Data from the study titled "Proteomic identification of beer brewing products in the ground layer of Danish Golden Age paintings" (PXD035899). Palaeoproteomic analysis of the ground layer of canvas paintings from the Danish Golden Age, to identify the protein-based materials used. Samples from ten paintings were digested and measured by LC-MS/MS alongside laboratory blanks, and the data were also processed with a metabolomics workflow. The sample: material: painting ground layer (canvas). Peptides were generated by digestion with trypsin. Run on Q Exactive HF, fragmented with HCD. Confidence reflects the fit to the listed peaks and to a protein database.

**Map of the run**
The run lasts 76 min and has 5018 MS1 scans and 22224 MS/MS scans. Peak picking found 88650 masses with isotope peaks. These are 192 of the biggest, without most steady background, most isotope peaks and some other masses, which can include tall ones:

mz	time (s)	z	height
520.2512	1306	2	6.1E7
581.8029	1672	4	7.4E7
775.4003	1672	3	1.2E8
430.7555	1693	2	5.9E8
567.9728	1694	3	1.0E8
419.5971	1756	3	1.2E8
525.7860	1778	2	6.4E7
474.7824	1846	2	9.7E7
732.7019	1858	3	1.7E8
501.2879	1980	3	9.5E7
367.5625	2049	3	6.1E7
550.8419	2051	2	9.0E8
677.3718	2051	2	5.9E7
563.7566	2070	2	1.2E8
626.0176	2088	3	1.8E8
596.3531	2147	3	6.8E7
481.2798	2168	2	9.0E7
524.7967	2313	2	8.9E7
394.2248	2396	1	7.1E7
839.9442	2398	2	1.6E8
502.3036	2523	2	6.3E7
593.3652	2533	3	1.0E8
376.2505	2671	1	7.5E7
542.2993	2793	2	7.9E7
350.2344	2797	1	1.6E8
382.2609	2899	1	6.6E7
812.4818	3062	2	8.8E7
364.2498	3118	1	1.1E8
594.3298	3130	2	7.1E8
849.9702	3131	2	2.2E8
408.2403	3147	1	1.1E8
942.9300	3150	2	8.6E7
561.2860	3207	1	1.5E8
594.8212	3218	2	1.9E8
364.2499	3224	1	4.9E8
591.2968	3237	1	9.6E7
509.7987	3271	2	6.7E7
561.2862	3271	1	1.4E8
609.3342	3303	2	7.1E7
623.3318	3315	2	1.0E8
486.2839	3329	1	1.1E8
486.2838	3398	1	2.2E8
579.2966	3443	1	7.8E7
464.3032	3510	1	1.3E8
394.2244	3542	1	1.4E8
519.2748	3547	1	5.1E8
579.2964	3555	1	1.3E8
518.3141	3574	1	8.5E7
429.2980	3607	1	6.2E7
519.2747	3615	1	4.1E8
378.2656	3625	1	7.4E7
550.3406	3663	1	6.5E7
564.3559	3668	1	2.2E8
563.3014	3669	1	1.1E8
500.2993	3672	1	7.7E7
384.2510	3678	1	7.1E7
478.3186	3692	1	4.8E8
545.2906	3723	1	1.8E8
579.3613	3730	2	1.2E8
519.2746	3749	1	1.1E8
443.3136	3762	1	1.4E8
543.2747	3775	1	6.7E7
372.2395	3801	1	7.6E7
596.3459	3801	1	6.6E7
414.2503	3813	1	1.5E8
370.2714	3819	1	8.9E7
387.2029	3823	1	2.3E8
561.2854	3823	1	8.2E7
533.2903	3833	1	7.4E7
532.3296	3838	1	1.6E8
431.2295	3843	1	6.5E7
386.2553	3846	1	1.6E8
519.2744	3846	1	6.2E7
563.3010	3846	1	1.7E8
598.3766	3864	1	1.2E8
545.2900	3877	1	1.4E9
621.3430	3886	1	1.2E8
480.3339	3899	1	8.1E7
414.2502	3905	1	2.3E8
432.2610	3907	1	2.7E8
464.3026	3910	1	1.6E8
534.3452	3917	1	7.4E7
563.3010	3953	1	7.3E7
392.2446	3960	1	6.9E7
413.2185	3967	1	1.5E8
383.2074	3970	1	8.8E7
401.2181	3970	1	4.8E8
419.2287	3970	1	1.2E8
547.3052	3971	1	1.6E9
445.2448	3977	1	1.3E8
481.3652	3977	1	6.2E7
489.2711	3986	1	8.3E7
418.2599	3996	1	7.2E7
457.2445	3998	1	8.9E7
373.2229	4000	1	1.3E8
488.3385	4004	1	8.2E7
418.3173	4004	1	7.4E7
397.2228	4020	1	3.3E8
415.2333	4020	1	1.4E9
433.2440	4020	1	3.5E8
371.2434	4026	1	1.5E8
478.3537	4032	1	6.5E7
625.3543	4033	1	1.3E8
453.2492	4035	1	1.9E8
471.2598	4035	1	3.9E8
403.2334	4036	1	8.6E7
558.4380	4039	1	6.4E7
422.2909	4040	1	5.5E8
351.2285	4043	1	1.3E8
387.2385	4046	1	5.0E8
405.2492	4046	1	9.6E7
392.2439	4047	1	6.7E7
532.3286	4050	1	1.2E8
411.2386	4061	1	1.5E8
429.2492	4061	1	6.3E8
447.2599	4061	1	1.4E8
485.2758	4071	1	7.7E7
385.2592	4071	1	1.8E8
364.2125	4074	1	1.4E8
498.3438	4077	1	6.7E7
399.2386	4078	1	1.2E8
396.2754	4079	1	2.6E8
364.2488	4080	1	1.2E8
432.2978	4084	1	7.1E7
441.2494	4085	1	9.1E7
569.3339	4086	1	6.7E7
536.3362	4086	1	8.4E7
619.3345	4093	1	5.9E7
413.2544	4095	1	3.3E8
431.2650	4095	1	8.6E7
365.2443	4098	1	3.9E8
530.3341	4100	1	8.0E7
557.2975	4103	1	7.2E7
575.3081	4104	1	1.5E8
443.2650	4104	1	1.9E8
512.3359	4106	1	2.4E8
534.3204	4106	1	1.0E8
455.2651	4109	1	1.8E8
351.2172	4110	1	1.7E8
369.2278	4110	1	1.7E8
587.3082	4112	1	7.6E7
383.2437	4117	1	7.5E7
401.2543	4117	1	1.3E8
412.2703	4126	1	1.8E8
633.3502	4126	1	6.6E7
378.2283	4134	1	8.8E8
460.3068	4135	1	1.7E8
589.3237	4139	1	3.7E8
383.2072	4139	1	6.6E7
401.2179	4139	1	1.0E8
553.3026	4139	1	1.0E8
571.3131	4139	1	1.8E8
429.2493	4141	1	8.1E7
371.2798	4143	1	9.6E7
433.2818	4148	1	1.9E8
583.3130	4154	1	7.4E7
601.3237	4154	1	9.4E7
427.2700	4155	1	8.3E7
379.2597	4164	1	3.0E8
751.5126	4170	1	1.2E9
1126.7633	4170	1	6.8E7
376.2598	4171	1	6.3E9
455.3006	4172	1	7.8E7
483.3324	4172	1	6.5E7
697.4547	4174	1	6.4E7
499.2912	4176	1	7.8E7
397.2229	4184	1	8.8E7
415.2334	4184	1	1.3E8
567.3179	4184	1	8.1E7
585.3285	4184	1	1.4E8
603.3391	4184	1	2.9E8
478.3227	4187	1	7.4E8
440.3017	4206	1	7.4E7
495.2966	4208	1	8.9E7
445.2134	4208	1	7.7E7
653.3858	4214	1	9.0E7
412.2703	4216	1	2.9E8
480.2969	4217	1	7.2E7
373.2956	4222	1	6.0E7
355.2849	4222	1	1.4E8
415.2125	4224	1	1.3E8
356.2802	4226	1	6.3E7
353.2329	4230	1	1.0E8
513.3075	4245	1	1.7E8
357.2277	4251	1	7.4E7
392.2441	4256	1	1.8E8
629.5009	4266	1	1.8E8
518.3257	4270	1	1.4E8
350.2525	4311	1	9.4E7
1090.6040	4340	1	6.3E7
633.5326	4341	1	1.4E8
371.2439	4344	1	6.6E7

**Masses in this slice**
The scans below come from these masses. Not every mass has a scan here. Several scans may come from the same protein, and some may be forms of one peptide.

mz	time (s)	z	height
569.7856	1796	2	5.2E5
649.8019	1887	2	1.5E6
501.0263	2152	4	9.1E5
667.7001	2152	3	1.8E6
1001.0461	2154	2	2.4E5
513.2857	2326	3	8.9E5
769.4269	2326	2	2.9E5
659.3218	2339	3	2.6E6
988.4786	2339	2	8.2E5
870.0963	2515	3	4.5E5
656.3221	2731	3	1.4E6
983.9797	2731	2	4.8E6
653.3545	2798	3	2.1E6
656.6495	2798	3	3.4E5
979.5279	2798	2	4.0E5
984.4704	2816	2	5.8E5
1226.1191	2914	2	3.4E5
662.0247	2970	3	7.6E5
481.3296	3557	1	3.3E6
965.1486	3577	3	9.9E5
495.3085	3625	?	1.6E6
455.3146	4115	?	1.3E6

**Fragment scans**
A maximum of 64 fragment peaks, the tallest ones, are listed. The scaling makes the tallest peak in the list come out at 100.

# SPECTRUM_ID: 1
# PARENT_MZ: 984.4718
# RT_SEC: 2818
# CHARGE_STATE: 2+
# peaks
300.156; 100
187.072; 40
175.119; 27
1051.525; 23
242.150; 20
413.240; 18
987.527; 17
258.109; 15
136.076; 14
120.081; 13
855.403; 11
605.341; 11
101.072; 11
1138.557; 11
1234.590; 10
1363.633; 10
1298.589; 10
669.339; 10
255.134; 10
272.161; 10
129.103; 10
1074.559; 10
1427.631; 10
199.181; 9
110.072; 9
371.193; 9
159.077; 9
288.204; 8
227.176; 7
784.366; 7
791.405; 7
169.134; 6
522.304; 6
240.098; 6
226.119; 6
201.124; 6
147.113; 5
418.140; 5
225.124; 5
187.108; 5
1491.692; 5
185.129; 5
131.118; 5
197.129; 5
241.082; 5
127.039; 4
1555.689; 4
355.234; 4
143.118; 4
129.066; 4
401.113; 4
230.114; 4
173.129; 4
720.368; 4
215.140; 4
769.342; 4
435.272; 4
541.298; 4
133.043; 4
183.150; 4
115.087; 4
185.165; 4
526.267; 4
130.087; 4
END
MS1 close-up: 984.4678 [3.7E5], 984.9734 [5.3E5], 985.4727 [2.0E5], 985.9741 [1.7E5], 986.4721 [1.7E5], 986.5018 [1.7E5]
Ions assigned: imm(Q) at 101.07, imm(F) at 120.08, imm(C(cam)) at 133.04, a2 at 159.08, internal PV-CO at 169.13, y1 at 175.12, internal AL at 185.13, b2 at 187.07, internal PV at 197.13, internal LL-CO at 199.18, internal LL at 227.18, internal QQ[+0.9840]-CO at 230.11, internal LQ at 242.15, internal QQ[+0.9840] at 258.11, a3 at 272.16, y2 at 288.20, b3 at 300.16, internal LLQ at 355.23, internal LQQ[+0.9840] at 371.19, b4 at 413.24, internal QQ[+0.9840]C[+57.0215] at 418.14, y3 at 435.27, y4 at 522.30, y9^2 at 526.27, b5 at 541.30, y5-CH4SO at 605.34, y5 at 669.34, y6-CH4SO at 720.37, y13-H2O^2 at 769.34, y6 at 784.37, y7-CH4SO at 791.41, y7 at 855.40, y9-CH4SO at 987.53, y9 at 1051.53, y10-CH4SO at 1074.56, y10 at 1138.56, y11-CH4SO at 1234.59, y11 at 1298.59, y12-CH4SO at 1363.63, y12 at 1427.63, y13-CH4SO at 1491.69, y13 at 1555.69
Shortlist:
1) DALLQQ[+0.9840]C[+57.0215]SPVADM[+15.9949]SFLR: 90%
Protein: a variant or close relative of Prolamin (CFC21_004713, A0A9R1D854, Triticum aestivum)

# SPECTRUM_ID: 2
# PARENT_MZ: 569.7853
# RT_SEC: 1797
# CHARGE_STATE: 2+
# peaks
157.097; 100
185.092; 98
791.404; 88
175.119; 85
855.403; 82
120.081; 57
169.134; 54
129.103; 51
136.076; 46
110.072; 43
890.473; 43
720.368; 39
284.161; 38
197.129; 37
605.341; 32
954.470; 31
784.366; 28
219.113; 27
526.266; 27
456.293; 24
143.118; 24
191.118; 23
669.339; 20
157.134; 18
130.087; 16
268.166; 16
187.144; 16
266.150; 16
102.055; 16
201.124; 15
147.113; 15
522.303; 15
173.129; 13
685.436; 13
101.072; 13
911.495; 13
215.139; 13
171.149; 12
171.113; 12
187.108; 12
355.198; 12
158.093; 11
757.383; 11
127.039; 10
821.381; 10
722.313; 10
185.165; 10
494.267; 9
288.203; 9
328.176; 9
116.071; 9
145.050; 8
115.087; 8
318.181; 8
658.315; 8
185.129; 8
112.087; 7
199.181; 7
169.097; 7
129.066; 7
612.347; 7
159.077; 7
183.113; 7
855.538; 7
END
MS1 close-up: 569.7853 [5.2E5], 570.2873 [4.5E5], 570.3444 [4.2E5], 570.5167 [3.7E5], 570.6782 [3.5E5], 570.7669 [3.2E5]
Compared with scan 1, this peptide measures about 829.37 Da lighter. Shared peaks include that scan's y1, y2, y4, y5, y6, y7 and y9^2.
Ions assigned: imm(R-NH3) at 112.09, imm(F) at 120.08, internal VA-CO at 143.12, a2 at 157.10, y1-NH3 at 158.09, internal PV-CO at 169.13, internal VA at 171.11, y1 at 175.12, b2 at 185.09, internal PV at 197.13, b3-H2O at 266.15, internal PVA at 268.17, b3 at 284.16, y2 at 288.20, b4 at 355.20, y9-CH4SO^2 at 494.27, y4 at 522.30, y9^2 at 526.27, y5-CH4SO at 605.34, y5 at 669.34, y6-CH4SO at 720.37, y6 at 784.37, y7-CH4SO at 791.40, y7 at 855.40, y8-CH4SO at 890.47, y8 at 954.47
Shortlist:
1) SPVADM[+15.9949]SFLR: 99%
Protein: Prolamin (CFC21_004713, A0A9R1D854, Triticum aestivum)

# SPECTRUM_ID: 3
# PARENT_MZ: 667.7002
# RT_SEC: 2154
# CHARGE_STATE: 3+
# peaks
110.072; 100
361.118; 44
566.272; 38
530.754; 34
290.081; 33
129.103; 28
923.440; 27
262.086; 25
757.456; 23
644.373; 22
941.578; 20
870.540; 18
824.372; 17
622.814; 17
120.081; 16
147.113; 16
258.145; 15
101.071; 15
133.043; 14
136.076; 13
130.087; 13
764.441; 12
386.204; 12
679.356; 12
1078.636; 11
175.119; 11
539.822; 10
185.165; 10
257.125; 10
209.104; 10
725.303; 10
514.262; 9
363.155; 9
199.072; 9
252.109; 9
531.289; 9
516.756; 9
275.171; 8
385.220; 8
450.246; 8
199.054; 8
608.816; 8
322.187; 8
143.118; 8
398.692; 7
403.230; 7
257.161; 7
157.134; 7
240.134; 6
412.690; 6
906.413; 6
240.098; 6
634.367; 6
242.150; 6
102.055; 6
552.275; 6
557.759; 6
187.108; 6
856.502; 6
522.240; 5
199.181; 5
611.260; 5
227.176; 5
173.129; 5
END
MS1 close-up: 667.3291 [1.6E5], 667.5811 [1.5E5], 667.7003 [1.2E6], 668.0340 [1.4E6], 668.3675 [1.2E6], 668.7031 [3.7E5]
Ions assigned: imm(Q) at 101.07, imm(E) at 102.06, imm(H) at 110.07, y1-H2O at 129.10, y1-NH3 at 130.09, a1 at 133.04, y1 at 147.11, internal II-CO at 199.18, internal HA at 209.10, internal II at 227.18, internal LQ at 242.15, internal HN at 252.11, internal QQ at 257.13, y2-H2O at 257.16, y2-NH3 at 258.15, a2 at 262.09, y2 at 275.17, b2 at 290.08, internal AIH at 322.19, b3 at 361.12, b6^2 at 363.16, y3-H2O at 385.22, y3-NH3 at 386.20, y3 at 403.23, b7^2 at 412.69, internal HNVV at 450.25, y4-NH3 at 514.26, b9-NH3^2 at 522.24, b9^2 at 530.75, y4 at 531.29, y9^2 at 539.82, b10-NH3^2 at 557.76, b10^2 at 566.27, b5 at 611.26, b11^2 at 622.81, y5 at 644.37, b12^2 at 679.36, b6 at 725.30, y6 at 757.46, y13^2 at 764.44, b7 at 824.37, y15^2 at 856.50, y7 at 870.54, b8-NH3 at 906.41, b8 at 923.44, y8 at 941.58, y9 at 1078.64
Shortlist:
1) C[+57.0215]EAIHNVVHAIILQQQK: 99%
Protein: Prolamin (CFC21_004713, A0A9R1D854, Triticum aestivum)

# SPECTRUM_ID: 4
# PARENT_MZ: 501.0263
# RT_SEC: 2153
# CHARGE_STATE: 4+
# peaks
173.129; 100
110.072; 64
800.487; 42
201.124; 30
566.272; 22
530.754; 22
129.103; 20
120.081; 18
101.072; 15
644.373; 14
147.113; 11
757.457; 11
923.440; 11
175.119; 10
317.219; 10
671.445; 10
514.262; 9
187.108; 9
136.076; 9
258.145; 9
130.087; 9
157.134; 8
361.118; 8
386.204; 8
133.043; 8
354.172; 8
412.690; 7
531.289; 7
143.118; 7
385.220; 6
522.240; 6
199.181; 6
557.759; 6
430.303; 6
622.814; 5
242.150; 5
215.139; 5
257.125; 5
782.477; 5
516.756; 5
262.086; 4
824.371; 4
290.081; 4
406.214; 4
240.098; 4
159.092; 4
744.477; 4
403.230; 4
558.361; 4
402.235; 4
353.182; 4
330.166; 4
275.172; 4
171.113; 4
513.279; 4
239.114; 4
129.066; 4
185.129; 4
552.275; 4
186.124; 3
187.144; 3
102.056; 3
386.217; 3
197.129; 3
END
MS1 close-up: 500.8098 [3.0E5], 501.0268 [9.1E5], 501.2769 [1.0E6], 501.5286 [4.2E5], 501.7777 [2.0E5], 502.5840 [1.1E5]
Same neutral mass as scan 3, at another charge and at about the same time. Recurring here: that scan's b10^2, b11^2, y1, y2, y3, y4, y5 and y6.
Ions assigned: imm(Q) at 101.07, imm(E) at 102.06, imm(H) at 110.07, y1-H2O at 129.10, y1-NH3 at 130.09, a1 at 133.04, y1 at 147.11, y2-NH3 at 258.15, a2 at 262.09, y2 at 275.17, b2 at 290.08, b9^3 at 354.17, b3 at 361.12, y3-H2O at 385.22, y3-NH3 at 386.20, y3 at 403.23, b7^2 at 412.69, y4-H2O at 513.28, y4-NH3 at 514.26, b9-NH3^2 at 522.24, b9^2 at 530.75, y4 at 531.29, b10-NH3^2 at 557.76, b10^2 at 566.27, b11^2 at 622.81, y5 at 644.37, y6 at 757.46, b7 at 824.37, b8 at 923.44
Shortlist:
1) C[+57.0215]EAIHNVVHAIILQQQK: 99%
Protein: Prolamin (CFC21_004713, A0A9R1D854, Triticum aestivum)

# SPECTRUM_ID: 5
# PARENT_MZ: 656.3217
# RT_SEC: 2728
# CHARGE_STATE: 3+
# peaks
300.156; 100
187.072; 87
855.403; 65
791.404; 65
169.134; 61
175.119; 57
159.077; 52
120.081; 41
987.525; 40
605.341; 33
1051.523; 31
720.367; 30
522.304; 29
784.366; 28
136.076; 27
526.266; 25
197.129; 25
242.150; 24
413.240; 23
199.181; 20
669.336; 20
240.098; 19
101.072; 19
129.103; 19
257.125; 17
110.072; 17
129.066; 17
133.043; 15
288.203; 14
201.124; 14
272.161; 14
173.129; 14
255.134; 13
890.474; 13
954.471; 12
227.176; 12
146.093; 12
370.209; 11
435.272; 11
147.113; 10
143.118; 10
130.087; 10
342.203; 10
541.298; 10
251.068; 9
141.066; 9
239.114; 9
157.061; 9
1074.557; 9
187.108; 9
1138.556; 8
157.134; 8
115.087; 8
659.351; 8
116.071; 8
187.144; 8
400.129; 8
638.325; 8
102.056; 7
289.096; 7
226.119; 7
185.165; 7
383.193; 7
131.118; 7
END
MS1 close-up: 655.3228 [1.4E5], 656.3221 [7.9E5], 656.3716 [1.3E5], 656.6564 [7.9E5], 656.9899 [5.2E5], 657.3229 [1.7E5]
Compared with scan 1, this peptide measures about 0.99 Da lighter. Recurring here: that scan's y3, y4, y5, y6, y7, y9, y9^2 and y10.
Ions assigned: imm(Q) at 101.07, imm(F) at 120.08, imm(C(cam)) at 133.04, a2 at 159.08, internal PV-CO at 169.13, y1 at 175.12, b2 at 187.07, internal PV at 197.13, internal LL-CO at 199.18, internal LL at 227.18, internal LQ at 242.15, internal QQ at 257.13, a3 at 272.16, y2 at 288.20, internal QC[+57.0215] at 289.10, b3 at 300.16, internal LQQ at 370.21, internal PVAD at 383.19, b4 at 413.24, y3 at 435.27, y4 at 522.30, y9^2 at 526.27, b5 at 541.30, y5-CH4SO at 605.34, y5 at 669.34, y6-CH4SO at 720.37, y6 at 784.37, y7-CH4SO at 791.40, y7 at 855.40, y8-CH4SO at 890.47, y8 at 954.47, y9-CH4SO at 987.53, y9 at 1051.52, y10-CH4SO at 1074.56, y10 at 1138.56
Shortlist:
1) DALLQQC[+57.0215]SPVADM[+15.9949]SFLR: 99%
Protein: a variant or close relative of Prolamin (CFC21_004713, A0A9R1D854, Triticum aestivum)

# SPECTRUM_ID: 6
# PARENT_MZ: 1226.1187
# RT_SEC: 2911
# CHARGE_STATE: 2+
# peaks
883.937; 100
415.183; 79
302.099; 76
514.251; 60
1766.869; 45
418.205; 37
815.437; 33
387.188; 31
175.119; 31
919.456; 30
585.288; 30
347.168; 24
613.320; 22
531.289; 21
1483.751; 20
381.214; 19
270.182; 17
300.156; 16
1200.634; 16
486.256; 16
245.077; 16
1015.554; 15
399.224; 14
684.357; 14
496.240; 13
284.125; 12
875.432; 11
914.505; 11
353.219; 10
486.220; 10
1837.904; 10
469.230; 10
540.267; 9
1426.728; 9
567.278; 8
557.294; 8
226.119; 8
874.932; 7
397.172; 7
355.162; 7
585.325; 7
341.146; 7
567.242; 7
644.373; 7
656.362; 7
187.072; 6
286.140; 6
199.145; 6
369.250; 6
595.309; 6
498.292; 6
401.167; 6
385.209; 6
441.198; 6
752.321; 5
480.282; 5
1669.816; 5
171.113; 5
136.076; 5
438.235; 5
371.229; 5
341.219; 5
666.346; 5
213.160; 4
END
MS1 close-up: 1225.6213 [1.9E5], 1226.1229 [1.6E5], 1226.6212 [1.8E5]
Ions assigned: internal GL at 171.11, y1 at 175.12, internal EG at 187.07, internal VV at 199.15, internal LV at 213.16, internal APG at 226.12, b2 at 245.08, internal GLV at 270.18, internal PGE at 284.13, internal EGL at 300.16, b3 at 302.10, internal PGEG at 341.15, internal NII at 341.22, y3 at 347.17, internal APGE at 355.16, internal GLVV at 369.25, a4 at 387.19, b4-H2O at 397.17, internal EGLV at 399.22, b4 at 415.18, y4 at 418.21, a5 at 486.26, b5-H2O at 496.24, b5 at 514.25, y5 at 531.29, internal PGEGPE at 567.24, a6 at 585.33, b6-H2O at 595.31, b6 at 613.32, y6 at 644.37, a7 at 656.36, b7-H2O at 666.35, b7 at 684.36, y8 at 815.44, y18-H2O^2 at 874.93, y18-NH3^2 at 875.43, y18^2 at 883.94, y9 at 914.51, y19^2 at 919.46, y10 at 1015.55, y12 at 1200.63, y14 at 1426.73, y15 at 1483.75, y17 at 1669.82, y18 at 1766.87, y19 at 1837.90
Shortlist:
1) DEGLVVAPGEGPEGQTVGNIIAGDR via the M+1 peak: 99%
Protein: Desiccation-related protein PCC13-62 (CFC21_017269, A0A9R1E0R1, Triticum aestivum)

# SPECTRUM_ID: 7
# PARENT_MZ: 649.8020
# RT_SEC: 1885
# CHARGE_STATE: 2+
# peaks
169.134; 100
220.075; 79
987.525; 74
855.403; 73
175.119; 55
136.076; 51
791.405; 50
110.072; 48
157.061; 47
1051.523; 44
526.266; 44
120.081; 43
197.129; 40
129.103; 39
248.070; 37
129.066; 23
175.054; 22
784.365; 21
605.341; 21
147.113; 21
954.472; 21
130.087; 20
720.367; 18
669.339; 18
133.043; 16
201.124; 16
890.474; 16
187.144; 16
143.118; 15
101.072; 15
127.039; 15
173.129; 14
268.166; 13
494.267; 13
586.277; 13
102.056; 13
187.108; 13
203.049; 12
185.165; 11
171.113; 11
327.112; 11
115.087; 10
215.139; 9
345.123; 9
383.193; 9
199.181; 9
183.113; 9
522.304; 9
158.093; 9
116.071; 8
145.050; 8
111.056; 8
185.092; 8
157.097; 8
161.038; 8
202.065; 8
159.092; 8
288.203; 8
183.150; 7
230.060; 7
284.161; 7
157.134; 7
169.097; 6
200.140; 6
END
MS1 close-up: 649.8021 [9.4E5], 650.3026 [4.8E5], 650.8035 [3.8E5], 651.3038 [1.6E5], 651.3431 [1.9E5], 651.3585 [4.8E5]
Compared with scan 2, the neutral mass is about 160.03 Da heavier. The peaks in common include that scan's y1, y2, y4, y5, y6, y7, y8 and y9^2. Moved by the same mass: that scan's b2 to 345.12 (b3 here).
Ions assigned: imm(F) at 120.08, a1 at 133.04, y1-NH3 at 158.09, y1 at 175.12, a2 at 220.08, b2-H2O at 230.06, b2 at 248.07, internal PVA at 268.17, internal SPV at 284.16, y2 at 288.20, b3-H2O at 327.11, b3 at 345.12, internal PVAD at 383.19, y9-CH4SO^2 at 494.27, y4 at 522.30, y9^2 at 526.27, y5-CH4SO at 605.34, y5 at 669.34, y6-CH4SO at 720.37, y6 at 784.37, y7-CH4SO at 791.41, y7 at 855.40, y8-CH4SO at 890.47, y8 at 954.47, y9-CH4SO at 987.53, y9 at 1051.52
Shortlist:
1) C[+57.0215]SPVADM[+15.9949]SFLR: 99%
Protein: Prolamin (CFC21_004713, A0A9R1D854, Triticum aestivum)

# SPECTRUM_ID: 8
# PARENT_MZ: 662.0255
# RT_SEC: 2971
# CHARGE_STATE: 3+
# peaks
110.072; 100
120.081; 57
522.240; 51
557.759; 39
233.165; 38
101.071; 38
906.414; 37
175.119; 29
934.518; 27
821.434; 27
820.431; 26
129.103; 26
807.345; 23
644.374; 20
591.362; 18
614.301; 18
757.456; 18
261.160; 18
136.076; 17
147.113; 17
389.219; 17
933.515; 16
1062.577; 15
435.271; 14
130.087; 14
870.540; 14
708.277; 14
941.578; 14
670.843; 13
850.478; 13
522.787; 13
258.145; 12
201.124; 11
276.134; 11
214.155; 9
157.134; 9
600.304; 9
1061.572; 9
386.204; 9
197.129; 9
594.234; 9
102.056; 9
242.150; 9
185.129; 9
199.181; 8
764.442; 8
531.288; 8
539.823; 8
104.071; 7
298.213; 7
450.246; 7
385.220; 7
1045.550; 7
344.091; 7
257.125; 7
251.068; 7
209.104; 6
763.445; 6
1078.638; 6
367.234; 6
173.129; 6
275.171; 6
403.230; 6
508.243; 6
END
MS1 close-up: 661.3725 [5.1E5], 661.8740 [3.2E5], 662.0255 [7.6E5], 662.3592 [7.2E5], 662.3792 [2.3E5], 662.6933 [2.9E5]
Compared with scan 4, the neutral mass is about 17.02 Da lighter. The peaks in common include that scan's y1, y2, y3, y4, y5 and y6. Shifted by that mass, divided by the ion's charge: that scan's b3 to 344.09, b7 to 807.35, b8 to 906.41, b9^2 to 522.24, b10^2 to 557.76.
Ions assigned: imm(Q) at 101.07, imm(E) at 102.06, imm(H) at 110.07, y1-H2O at 129.10, y1-NH3 at 130.09, y1 at 147.11, internal AI-CO at 157.13, internal AI at 185.13, internal HA at 209.10, internal LQ-CO at 214.16, internal LQ at 242.15, internal QQ at 257.13, y2-NH3 at 258.15, y2 at 275.17, internal AII at 298.21, b3 at 344.09, y3-H2O at 385.22, y3-NH3 at 386.20, y3 at 403.23, internal HAII at 435.27, internal HNVV at 450.25, b9^2 at 522.24, y4 at 531.29, y9^2 at 539.82, b10^2 at 557.76, b5 at 594.23, b11^2 at 614.30, y5 at 644.37, b12^2 at 670.84, b6 at 708.28, y6 at 757.46, y13^2 at 764.44, b7 at 807.35, y7 at 870.54, b8 at 906.41, y8 at 941.58, y9 at 1078.64
Shortlist:
1) C[+39.9949]EAIHNVVHAIILQQQK: 70%
Protein: Prolamin (CFC21_004713, A0A9R1D854, Triticum aestivum), if the peptide is right

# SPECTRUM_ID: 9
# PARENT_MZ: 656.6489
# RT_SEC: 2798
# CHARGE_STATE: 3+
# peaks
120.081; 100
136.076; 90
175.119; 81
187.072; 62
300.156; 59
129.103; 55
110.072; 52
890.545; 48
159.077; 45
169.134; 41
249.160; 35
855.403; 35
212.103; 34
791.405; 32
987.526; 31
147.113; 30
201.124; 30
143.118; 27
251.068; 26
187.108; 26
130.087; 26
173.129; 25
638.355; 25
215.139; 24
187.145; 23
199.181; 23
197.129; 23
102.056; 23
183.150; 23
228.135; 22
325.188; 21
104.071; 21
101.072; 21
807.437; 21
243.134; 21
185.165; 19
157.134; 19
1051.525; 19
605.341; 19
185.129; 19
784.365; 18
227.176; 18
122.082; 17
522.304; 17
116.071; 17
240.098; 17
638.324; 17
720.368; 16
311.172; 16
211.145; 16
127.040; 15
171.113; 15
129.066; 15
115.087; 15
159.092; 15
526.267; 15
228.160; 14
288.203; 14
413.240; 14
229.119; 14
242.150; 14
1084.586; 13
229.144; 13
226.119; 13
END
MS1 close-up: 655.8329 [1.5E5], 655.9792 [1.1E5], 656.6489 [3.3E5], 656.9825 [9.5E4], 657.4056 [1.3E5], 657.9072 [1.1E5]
Ions assigned: imm(Q) at 101.07, imm(F) at 120.08, a2 at 159.08, y1 at 175.12, b2 at 187.07, y2 at 288.20, b3 at 300.16, b4 at 413.24, y4 at 522.30, y9^2 at 526.27, y5-CH4SO at 605.34, y6-CH4SO at 720.37, y6 at 784.37, y7-CH4SO at 791.41, y7 at 855.40, y9-CH4SO at 987.53, y9 at 1051.53
Shortlist:
1) DALLQQ[+0.9840]C[+57.0215]SPVADM[+15.9949]SFLR: 45%
2) DALLQ[+0.9840]QC[+57.0215]SPVADM[+15.9949]SFLR: 40%
Protein: a variant or close relative of Prolamin (CFC21_004713, A0A9R1D854, Triticum aestivum)

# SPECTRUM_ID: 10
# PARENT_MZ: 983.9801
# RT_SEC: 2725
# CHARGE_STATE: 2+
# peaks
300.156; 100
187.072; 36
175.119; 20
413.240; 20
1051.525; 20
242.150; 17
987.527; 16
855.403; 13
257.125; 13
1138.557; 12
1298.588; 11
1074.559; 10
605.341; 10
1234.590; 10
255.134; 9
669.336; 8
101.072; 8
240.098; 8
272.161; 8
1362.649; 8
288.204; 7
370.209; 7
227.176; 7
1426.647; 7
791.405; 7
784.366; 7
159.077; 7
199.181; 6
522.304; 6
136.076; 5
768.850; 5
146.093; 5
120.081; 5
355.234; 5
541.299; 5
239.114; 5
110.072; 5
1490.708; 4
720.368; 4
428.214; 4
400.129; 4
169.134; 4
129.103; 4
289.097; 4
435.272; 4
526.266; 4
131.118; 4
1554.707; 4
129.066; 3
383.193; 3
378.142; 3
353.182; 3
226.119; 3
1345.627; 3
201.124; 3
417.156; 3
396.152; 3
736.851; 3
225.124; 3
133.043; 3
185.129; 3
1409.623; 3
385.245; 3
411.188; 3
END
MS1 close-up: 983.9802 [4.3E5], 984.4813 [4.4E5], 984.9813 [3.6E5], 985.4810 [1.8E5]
Same neutral mass as scan 5, at another charge and at about the same time. The peaks in common include that scan's y3, y4, y5, y6, y7, y9, y9^2 and y10.
Ions assigned: imm(Q) at 101.07, imm(F) at 120.08, imm(C(cam)) at 133.04, a2 at 159.08, y1 at 175.12, internal AL at 185.13, b2 at 187.07, internal LL-CO at 199.18, internal LL at 227.18, internal LQ at 242.15, internal QQ at 257.13, a3 at 272.16, y2 at 288.20, internal QC[+57.0215] at 289.10, b3 at 300.16, internal LLQ at 355.23, internal LQQ at 370.21, internal PVAD at 383.19, a4 at 385.25, b4 at 413.24, internal QQC[+57.0215] at 417.16, y3 at 435.27, y4 at 522.30, y9^2 at 526.27, b5 at 541.30, y5-CH4SO at 605.34, y5 at 669.34, y6-CH4SO at 720.37, y13-H2O^2 at 768.85, y6 at 784.37, y7-CH4SO at 791.41, y7 at 855.40, y9-CH4SO at 987.53, y9 at 1051.53, y10-CH4SO at 1074.56, y10 at 1138.56, y11-CH4SO at 1234.59, y12-CH4SO at 1362.65, y12-NH3 at 1409.62, y12 at 1426.65, y13-CH4SO at 1490.71, y13 at 1554.71
Shortlist:
1) DALLQQC[+57.0215]SPVADM[+15.9949]SFLR: 99%
Protein: a variant or close relative of Prolamin (CFC21_004713, A0A9R1D854, Triticum aestivum)

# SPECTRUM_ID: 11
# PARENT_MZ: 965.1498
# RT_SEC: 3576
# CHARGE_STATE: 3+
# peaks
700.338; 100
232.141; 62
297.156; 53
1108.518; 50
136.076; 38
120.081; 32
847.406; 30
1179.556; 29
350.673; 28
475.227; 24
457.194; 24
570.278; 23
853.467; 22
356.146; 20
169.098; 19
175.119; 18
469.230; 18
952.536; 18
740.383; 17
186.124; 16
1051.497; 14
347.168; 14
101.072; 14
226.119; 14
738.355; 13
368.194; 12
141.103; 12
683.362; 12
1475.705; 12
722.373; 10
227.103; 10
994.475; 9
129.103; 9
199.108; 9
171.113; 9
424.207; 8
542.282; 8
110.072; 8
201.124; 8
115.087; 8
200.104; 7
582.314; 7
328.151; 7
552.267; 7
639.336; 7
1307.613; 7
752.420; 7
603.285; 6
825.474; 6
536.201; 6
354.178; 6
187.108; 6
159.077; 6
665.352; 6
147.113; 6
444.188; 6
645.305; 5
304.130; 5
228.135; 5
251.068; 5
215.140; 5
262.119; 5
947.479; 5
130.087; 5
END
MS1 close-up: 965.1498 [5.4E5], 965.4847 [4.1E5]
Ions assigned: imm(Q) at 101.07, imm(F) at 120.08, imm(Y) at 136.08, internal PA-CO at 141.10, internal GT at 159.08, internal PA at 169.10, a2 at 171.11, y1 at 175.12, b2 at 199.11, internal AQ at 200.10, internal PQ at 226.12, internal PE at 227.10, y2 at 232.14, internal GGF at 262.12, internal PAQ at 297.16, b3 at 328.15, y3 at 347.17, y7^2 at 350.67, internal PQGA at 354.18, internal PEE at 356.15, internal PAQA at 368.19, y8^2 at 424.21, b4 at 457.19, internal PEEI at 469.23, y5 at 475.23, a5 at 542.28, b5-H2O at 552.27, b5 at 570.28, internal PEEIL at 582.31, y6 at 603.29, internal PEEILG at 639.34, y13-H2O^2 at 645.31, b6-H2O at 665.35, b6 at 683.36, y7 at 700.34, b7-H2O at 722.37, y15^2 at 738.36, b7 at 740.38, a8 at 825.47, y8 at 847.41, b8 at 853.47, b9 at 952.54, y9 at 994.48, y10 at 1051.50, y11 at 1108.52, y12 at 1179.56, y13 at 1307.61, y15 at 1475.71
Shortlist:
1) TPEEILGIVYGTGSPAQAGGFFPQGADGR via the M+1 peak: 99%
Protein: Desiccation-related protein PCC13-62 (CFC21_017269, A0A9R1E0R1, Triticum aestivum)

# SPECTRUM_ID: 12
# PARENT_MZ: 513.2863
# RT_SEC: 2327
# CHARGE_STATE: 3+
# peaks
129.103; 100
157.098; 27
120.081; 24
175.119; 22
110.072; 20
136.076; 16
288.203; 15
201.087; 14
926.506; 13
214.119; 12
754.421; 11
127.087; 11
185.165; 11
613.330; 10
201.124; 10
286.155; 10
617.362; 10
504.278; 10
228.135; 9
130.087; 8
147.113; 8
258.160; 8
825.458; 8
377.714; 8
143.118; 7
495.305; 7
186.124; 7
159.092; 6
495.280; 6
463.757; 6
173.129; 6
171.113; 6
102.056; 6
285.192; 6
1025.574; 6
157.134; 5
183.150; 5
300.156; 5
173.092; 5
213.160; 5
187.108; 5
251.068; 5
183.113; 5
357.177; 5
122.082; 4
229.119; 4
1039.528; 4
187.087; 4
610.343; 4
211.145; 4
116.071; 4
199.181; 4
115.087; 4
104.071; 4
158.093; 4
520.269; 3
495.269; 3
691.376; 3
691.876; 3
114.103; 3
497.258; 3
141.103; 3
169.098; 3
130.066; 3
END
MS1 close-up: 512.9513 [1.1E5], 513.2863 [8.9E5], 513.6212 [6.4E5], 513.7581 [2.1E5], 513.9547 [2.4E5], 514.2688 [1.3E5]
Ions assigned: imm(E) at 102.06, imm(H) at 110.07, a2 at 129.10, internal VA-CO at 143.12, b2 at 157.10, y1-NH3 at 158.09, internal VA at 171.11, internal TA at 173.09, internal VT-CO at 173.13, y1 at 175.12, internal VT-H2O at 183.11, a3 at 186.12, internal AE at 201.09, internal VT at 201.12, b3 at 214.12, internal GVA at 228.14, internal EV at 229.12, y2 at 288.20, internal VAE at 300.16, internal GVAE at 357.18, y6^2 at 377.71, y8^2 at 463.76, y4 at 504.28, y11^2 at 613.33, y5 at 617.36, y13^2 at 691.38, y13^2+i at 691.88, y6 at 754.42, y7 at 825.46, y8 at 926.51, y9 at 1025.57
Shortlist:
1) GVGVAEVTAHISELR: 99%
Protein: Desiccation-related protein PCC13-62 (CFC21_017269, A0A9R1E0R1, Triticum aestivum)

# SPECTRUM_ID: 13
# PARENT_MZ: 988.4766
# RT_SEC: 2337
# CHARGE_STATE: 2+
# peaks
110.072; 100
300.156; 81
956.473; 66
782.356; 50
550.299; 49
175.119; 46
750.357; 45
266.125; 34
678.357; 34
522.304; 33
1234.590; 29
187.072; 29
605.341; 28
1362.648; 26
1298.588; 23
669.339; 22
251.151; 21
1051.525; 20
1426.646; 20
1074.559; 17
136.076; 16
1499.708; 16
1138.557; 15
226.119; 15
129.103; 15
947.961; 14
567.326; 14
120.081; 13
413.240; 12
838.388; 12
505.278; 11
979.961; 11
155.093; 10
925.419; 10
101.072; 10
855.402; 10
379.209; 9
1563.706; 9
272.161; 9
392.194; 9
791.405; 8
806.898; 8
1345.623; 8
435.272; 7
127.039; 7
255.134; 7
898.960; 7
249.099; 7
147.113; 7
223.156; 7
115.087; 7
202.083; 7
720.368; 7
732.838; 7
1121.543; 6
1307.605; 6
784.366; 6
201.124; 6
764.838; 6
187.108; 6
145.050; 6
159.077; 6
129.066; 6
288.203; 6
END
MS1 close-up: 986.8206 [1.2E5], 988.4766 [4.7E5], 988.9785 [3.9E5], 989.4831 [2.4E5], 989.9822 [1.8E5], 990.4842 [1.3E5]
Compared with scan 7, this peptide measures about 677.35 Da heavier. The peaks in common include scan 7's y1, y2, y4, y5, y6, y7 and y9. Shifted by that mass: scan 7's b2 to 925.42 (b8 here).
Ions assigned: imm(Q) at 101.07, imm(H) at 110.07, imm(F) at 120.08, a2 at 159.08, y1 at 175.12, b2 at 187.07, internal LH-CO at 223.16, internal LH at 251.15, internal HQ at 266.13, a3 at 272.16, y2 at 288.20, b3 at 300.16, internal LHQ at 379.21, b4 at 413.24, y3 at 435.27, y4-NH3 at 505.28, y4 at 522.30, b5 at 550.30, y5-CH4SO at 605.34, y5 at 669.34, b6 at 678.36, y6-CH4SO at 720.37, y13-CH4SO^2 at 750.36, y13^2 at 782.36, y6 at 784.37, y7-CH4SO at 791.41, b7 at 838.39, y7 at 855.40, b8 at 925.42, precursor-CH4SO^2 at 956.47, precursor-NH3^2 at 979.96, y9 at 1051.53, y10-CH4SO at 1074.56, b10 at 1121.54, y10 at 1138.56, y11-CH4SO at 1234.59, y11 at 1298.59, b12 at 1307.61, y12-CH4SO at 1362.65, y12 at 1426.65, y13-CH4SO at 1499.71, y13 at 1563.71
Shortlist:
1) DALLHQC[+57.0215]SPVADM[+15.9949]SFLR: 99%
Protein: Prolamin (CFC21_004713, A0A9R1D854, Triticum aestivum)

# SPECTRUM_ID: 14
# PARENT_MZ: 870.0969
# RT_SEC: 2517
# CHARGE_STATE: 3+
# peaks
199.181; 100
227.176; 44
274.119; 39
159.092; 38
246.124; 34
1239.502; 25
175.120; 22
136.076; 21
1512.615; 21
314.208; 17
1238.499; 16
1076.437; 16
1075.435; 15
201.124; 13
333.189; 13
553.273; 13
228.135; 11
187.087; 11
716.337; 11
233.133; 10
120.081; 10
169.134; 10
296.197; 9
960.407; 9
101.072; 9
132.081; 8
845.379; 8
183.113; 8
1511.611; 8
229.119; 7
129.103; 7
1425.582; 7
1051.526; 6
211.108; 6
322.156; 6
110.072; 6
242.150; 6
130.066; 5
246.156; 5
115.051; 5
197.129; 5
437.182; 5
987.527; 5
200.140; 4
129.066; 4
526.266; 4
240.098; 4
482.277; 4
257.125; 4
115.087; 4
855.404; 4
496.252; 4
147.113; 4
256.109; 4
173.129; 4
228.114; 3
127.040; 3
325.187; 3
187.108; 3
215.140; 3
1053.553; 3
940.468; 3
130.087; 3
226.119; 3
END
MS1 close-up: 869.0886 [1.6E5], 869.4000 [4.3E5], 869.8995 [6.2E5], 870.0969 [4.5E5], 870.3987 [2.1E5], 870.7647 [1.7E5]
Ions assigned: imm(Q) at 101.07, imm(F) at 120.08, y1 at 175.12, a2 at 200.14, b2-NH3 at 211.11, b2 at 228.14, b3 at 325.19, y9^2 at 526.27, y7 at 855.40, b8 at 940.47, y9-CH4SO at 987.53, y9 at 1051.53, b9 at 1053.55
Shortlist:
1) LNPC[+57.0215]RDALLQQC[+57.0215]SPVADM[+15.9949]SFLR via the M+1 peak: 70%
Protein: a variant or close relative of Prolamin (CFC21_004713, A0A9R1D854, Triticum aestivum), if the peptide is right

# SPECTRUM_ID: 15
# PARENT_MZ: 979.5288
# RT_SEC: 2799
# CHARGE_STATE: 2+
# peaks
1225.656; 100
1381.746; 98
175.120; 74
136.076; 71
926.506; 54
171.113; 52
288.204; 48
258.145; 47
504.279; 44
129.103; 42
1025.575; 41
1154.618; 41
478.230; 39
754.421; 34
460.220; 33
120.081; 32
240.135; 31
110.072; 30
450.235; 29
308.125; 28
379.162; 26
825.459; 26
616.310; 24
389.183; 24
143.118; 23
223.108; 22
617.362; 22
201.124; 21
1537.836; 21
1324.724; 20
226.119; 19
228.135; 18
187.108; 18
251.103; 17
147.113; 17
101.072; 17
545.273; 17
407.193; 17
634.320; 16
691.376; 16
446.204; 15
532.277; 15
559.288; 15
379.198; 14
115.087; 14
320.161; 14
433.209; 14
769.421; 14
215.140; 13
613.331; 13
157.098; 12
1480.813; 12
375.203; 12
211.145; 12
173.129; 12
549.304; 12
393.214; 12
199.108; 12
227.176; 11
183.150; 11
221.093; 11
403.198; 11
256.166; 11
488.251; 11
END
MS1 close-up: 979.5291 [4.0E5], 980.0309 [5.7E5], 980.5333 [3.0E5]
Compared with scan 12, the neutral mass is about 420.21 Da heavier. Shared peaks include scan 12's y4, y5, y6, y7, y8, y9, y11^2 and y13^2. Moved by the same mass: that scan's b3 to 634.32 (b7 here).
Ions assigned: imm(H) at 110.07, internal GV-CO at 129.10, imm(Y) at 136.08, a2 at 143.12, internal GV at 157.10, b2 at 171.11, internal VT-CO at 173.13, y1 at 175.12, internal VT at 201.12, internal YG at 221.09, internal SY-CO at 223.11, internal GVA at 228.14, b3-H2O at 240.14, internal SY at 251.10, internal VGV at 256.17, b3 at 258.15, y2 at 288.20, internal SYG at 308.13, internal YGV at 320.16, internal ASYG at 379.16, b4-H2O at 403.20, internal SYGV at 407.19, a5 at 450.24, b5-H2O at 460.22, b5 at 478.23, y4 at 504.28, b6-H2O at 559.29, y11^2 at 613.33, b7-H2O at 616.31, y5 at 617.36, b7 at 634.32, y13^2 at 691.38, y6 at 754.42, y15^2 at 769.42, y7 at 825.46, y8 at 926.51, y9 at 1025.58, y10 at 1154.62, y11 at 1225.66, y12 at 1324.72, y13 at 1381.75, y14 at 1480.81, y15 at 1537.84
Shortlist:
1) VASYGVGVAEVTAHISELR: 99%
Protein: Desiccation-related protein PCC13-62 (CFC21_017269, A0A9R1E0R1, Triticum aestivum)

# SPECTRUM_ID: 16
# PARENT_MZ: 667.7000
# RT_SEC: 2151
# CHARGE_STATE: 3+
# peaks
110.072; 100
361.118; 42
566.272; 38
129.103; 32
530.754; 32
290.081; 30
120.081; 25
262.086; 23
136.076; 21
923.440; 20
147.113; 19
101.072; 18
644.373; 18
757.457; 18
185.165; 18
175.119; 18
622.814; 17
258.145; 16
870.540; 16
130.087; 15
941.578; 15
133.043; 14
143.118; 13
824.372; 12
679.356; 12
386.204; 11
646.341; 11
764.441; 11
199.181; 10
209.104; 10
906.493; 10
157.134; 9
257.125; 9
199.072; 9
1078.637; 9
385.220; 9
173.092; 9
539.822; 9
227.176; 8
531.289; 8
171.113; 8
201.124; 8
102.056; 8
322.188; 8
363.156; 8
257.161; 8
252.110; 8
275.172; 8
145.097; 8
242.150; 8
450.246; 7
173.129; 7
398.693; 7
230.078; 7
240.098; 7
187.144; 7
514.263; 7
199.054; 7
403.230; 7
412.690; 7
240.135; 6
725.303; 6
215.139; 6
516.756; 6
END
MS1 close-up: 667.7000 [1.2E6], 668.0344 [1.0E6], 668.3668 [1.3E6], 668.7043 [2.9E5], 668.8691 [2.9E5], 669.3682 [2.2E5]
Same precursor as scan 3 and at about the same time. Recurring here: scan 3's y4, y5, y6, y7, y8, y9, y9^2 and y13^2.
Ions assigned: imm(Q) at 101.07, imm(E) at 102.06, imm(H) at 110.07, y1-H2O at 129.10, y1-NH3 at 130.09, a1 at 133.04, y1 at 147.11, internal II-CO at 199.18, internal HA at 209.10, internal II at 227.18, internal LQ at 242.15, internal HN at 252.11, internal QQ at 257.13, y2-H2O at 257.16, y2-NH3 at 258.15, a2 at 262.09, y2 at 275.17, b2 at 290.08, internal AIH at 322.19, b3 at 361.12, b6^2 at 363.16, y3-H2O at 385.22, y3-NH3 at 386.20, y3 at 403.23, b7^2 at 412.69, internal HNVV at 450.25, y4-NH3 at 514.26, b9^2 at 530.75, y4 at 531.29, y9^2 at 539.82, b10^2 at 566.27, b11^2 at 622.81, y5 at 644.37, b12^2 at 679.36, b6 at 725.30, y6 at 757.46, y13^2 at 764.44, b7 at 824.37, y7 at 870.54, b8 at 923.44, y8 at 941.58, y9 at 1078.64
Shortlist:
1) C[+57.0215]EAIHNVVHAIILQQQK: 99%
Protein: Prolamin (CFC21_004713, A0A9R1D854, Triticum aestivum)

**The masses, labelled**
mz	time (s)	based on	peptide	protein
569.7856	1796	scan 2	SPVADM[+15.9949]SFLR	Prolamin (A0A9R1D854)
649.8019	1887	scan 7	C[+57.0215]SPVADM[+15.9949]SFLR	Prolamin (A0A9R1D854)
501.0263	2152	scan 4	C[+57.0215]EAIHNVVHAIILQQQK	Prolamin (A0A9R1D854)
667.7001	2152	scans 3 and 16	C[+57.0215]EAIHNVVHAIILQQQK	Prolamin (A0A9R1D854)
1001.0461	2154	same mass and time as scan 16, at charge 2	C[+57.0215]EAIHNVVHAIILQQQK	Prolamin (A0A9R1D854)
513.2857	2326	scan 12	GVGVAEVTAHISELR	Desiccation-related protein PCC13-62 (A0A9R1E0R1)
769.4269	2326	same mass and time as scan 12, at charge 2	GVGVAEVTAHISELR	Desiccation-related protein PCC13-62 (A0A9R1E0R1)
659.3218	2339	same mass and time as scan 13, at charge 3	DALLHQC[+57.0215]SPVADM[+15.9949]SFLR	Prolamin (A0A9R1D854)
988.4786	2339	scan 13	DALLHQC[+57.0215]SPVADM[+15.9949]SFLR	Prolamin (A0A9R1D854)
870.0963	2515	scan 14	LNPC[+57.0215]RDALLQQC[+57.0215]SPVADM[+15.9949]SFLR via the M+1 peak (uncertain)	a variant or close relative of Prolamin (A0A9R1D854), if the peptide is right
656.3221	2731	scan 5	DALLQQC[+57.0215]SPVADM[+15.9949]SFLR	a variant or close relative of Prolamin (A0A9R1D854)
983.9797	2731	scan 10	DALLQQC[+57.0215]SPVADM[+15.9949]SFLR	a variant or close relative of Prolamin (A0A9R1D854)
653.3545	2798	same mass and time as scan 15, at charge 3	VASYGVGVAEVTAHISELR	Desiccation-related protein PCC13-62 (A0A9R1E0R1)
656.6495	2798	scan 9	DALLQQ[+0.9840]C[+57.0215]SPVADM[+15.9949]SFLR (uncertain)	a variant or close relative of Prolamin (A0A9R1D854)
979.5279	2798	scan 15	VASYGVGVAEVTAHISELR	Desiccation-related protein PCC13-62 (A0A9R1E0R1)
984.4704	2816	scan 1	DALLQQ[+0.9840]C[+57.0215]SPVADM[+15.9949]SFLR	a variant or close relative of Prolamin (A0A9R1D854)
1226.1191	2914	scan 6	DEGLVVAPGEGPEGQTVGNIIAGDR via the M+1 peak	Desiccation-related protein PCC13-62 (A0A9R1E0R1)
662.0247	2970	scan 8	C[+39.9949]EAIHNVVHAIILQQQK (uncertain)	Prolamin (A0A9R1D854), if the peptide is right
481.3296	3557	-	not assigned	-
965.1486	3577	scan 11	TPEEILGIVYGTGSPAQAGGFFPQGADGR via the M+1 peak	Desiccation-related protein PCC13-62 (A0A9R1E0R1)
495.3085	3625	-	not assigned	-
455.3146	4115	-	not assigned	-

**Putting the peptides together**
- Scans 1, 2, 3, 4, 5, 7, 9, 10, 13 and 16: 5 peptides of Prolamin (CFC21_004713, A0A9R1D854, Triticum aestivum) or of its close relatives. Scans 8 and 14 may belong here too.
- Scans 6, 11, 12 and 15: 4 peptides of Desiccation-related protein PCC13-62 (CFC21_017269, A0A9R1E0R1, Triticum aestivum). These scans cover residues 222-240, 250-274 and 282-310 of its 317 residues.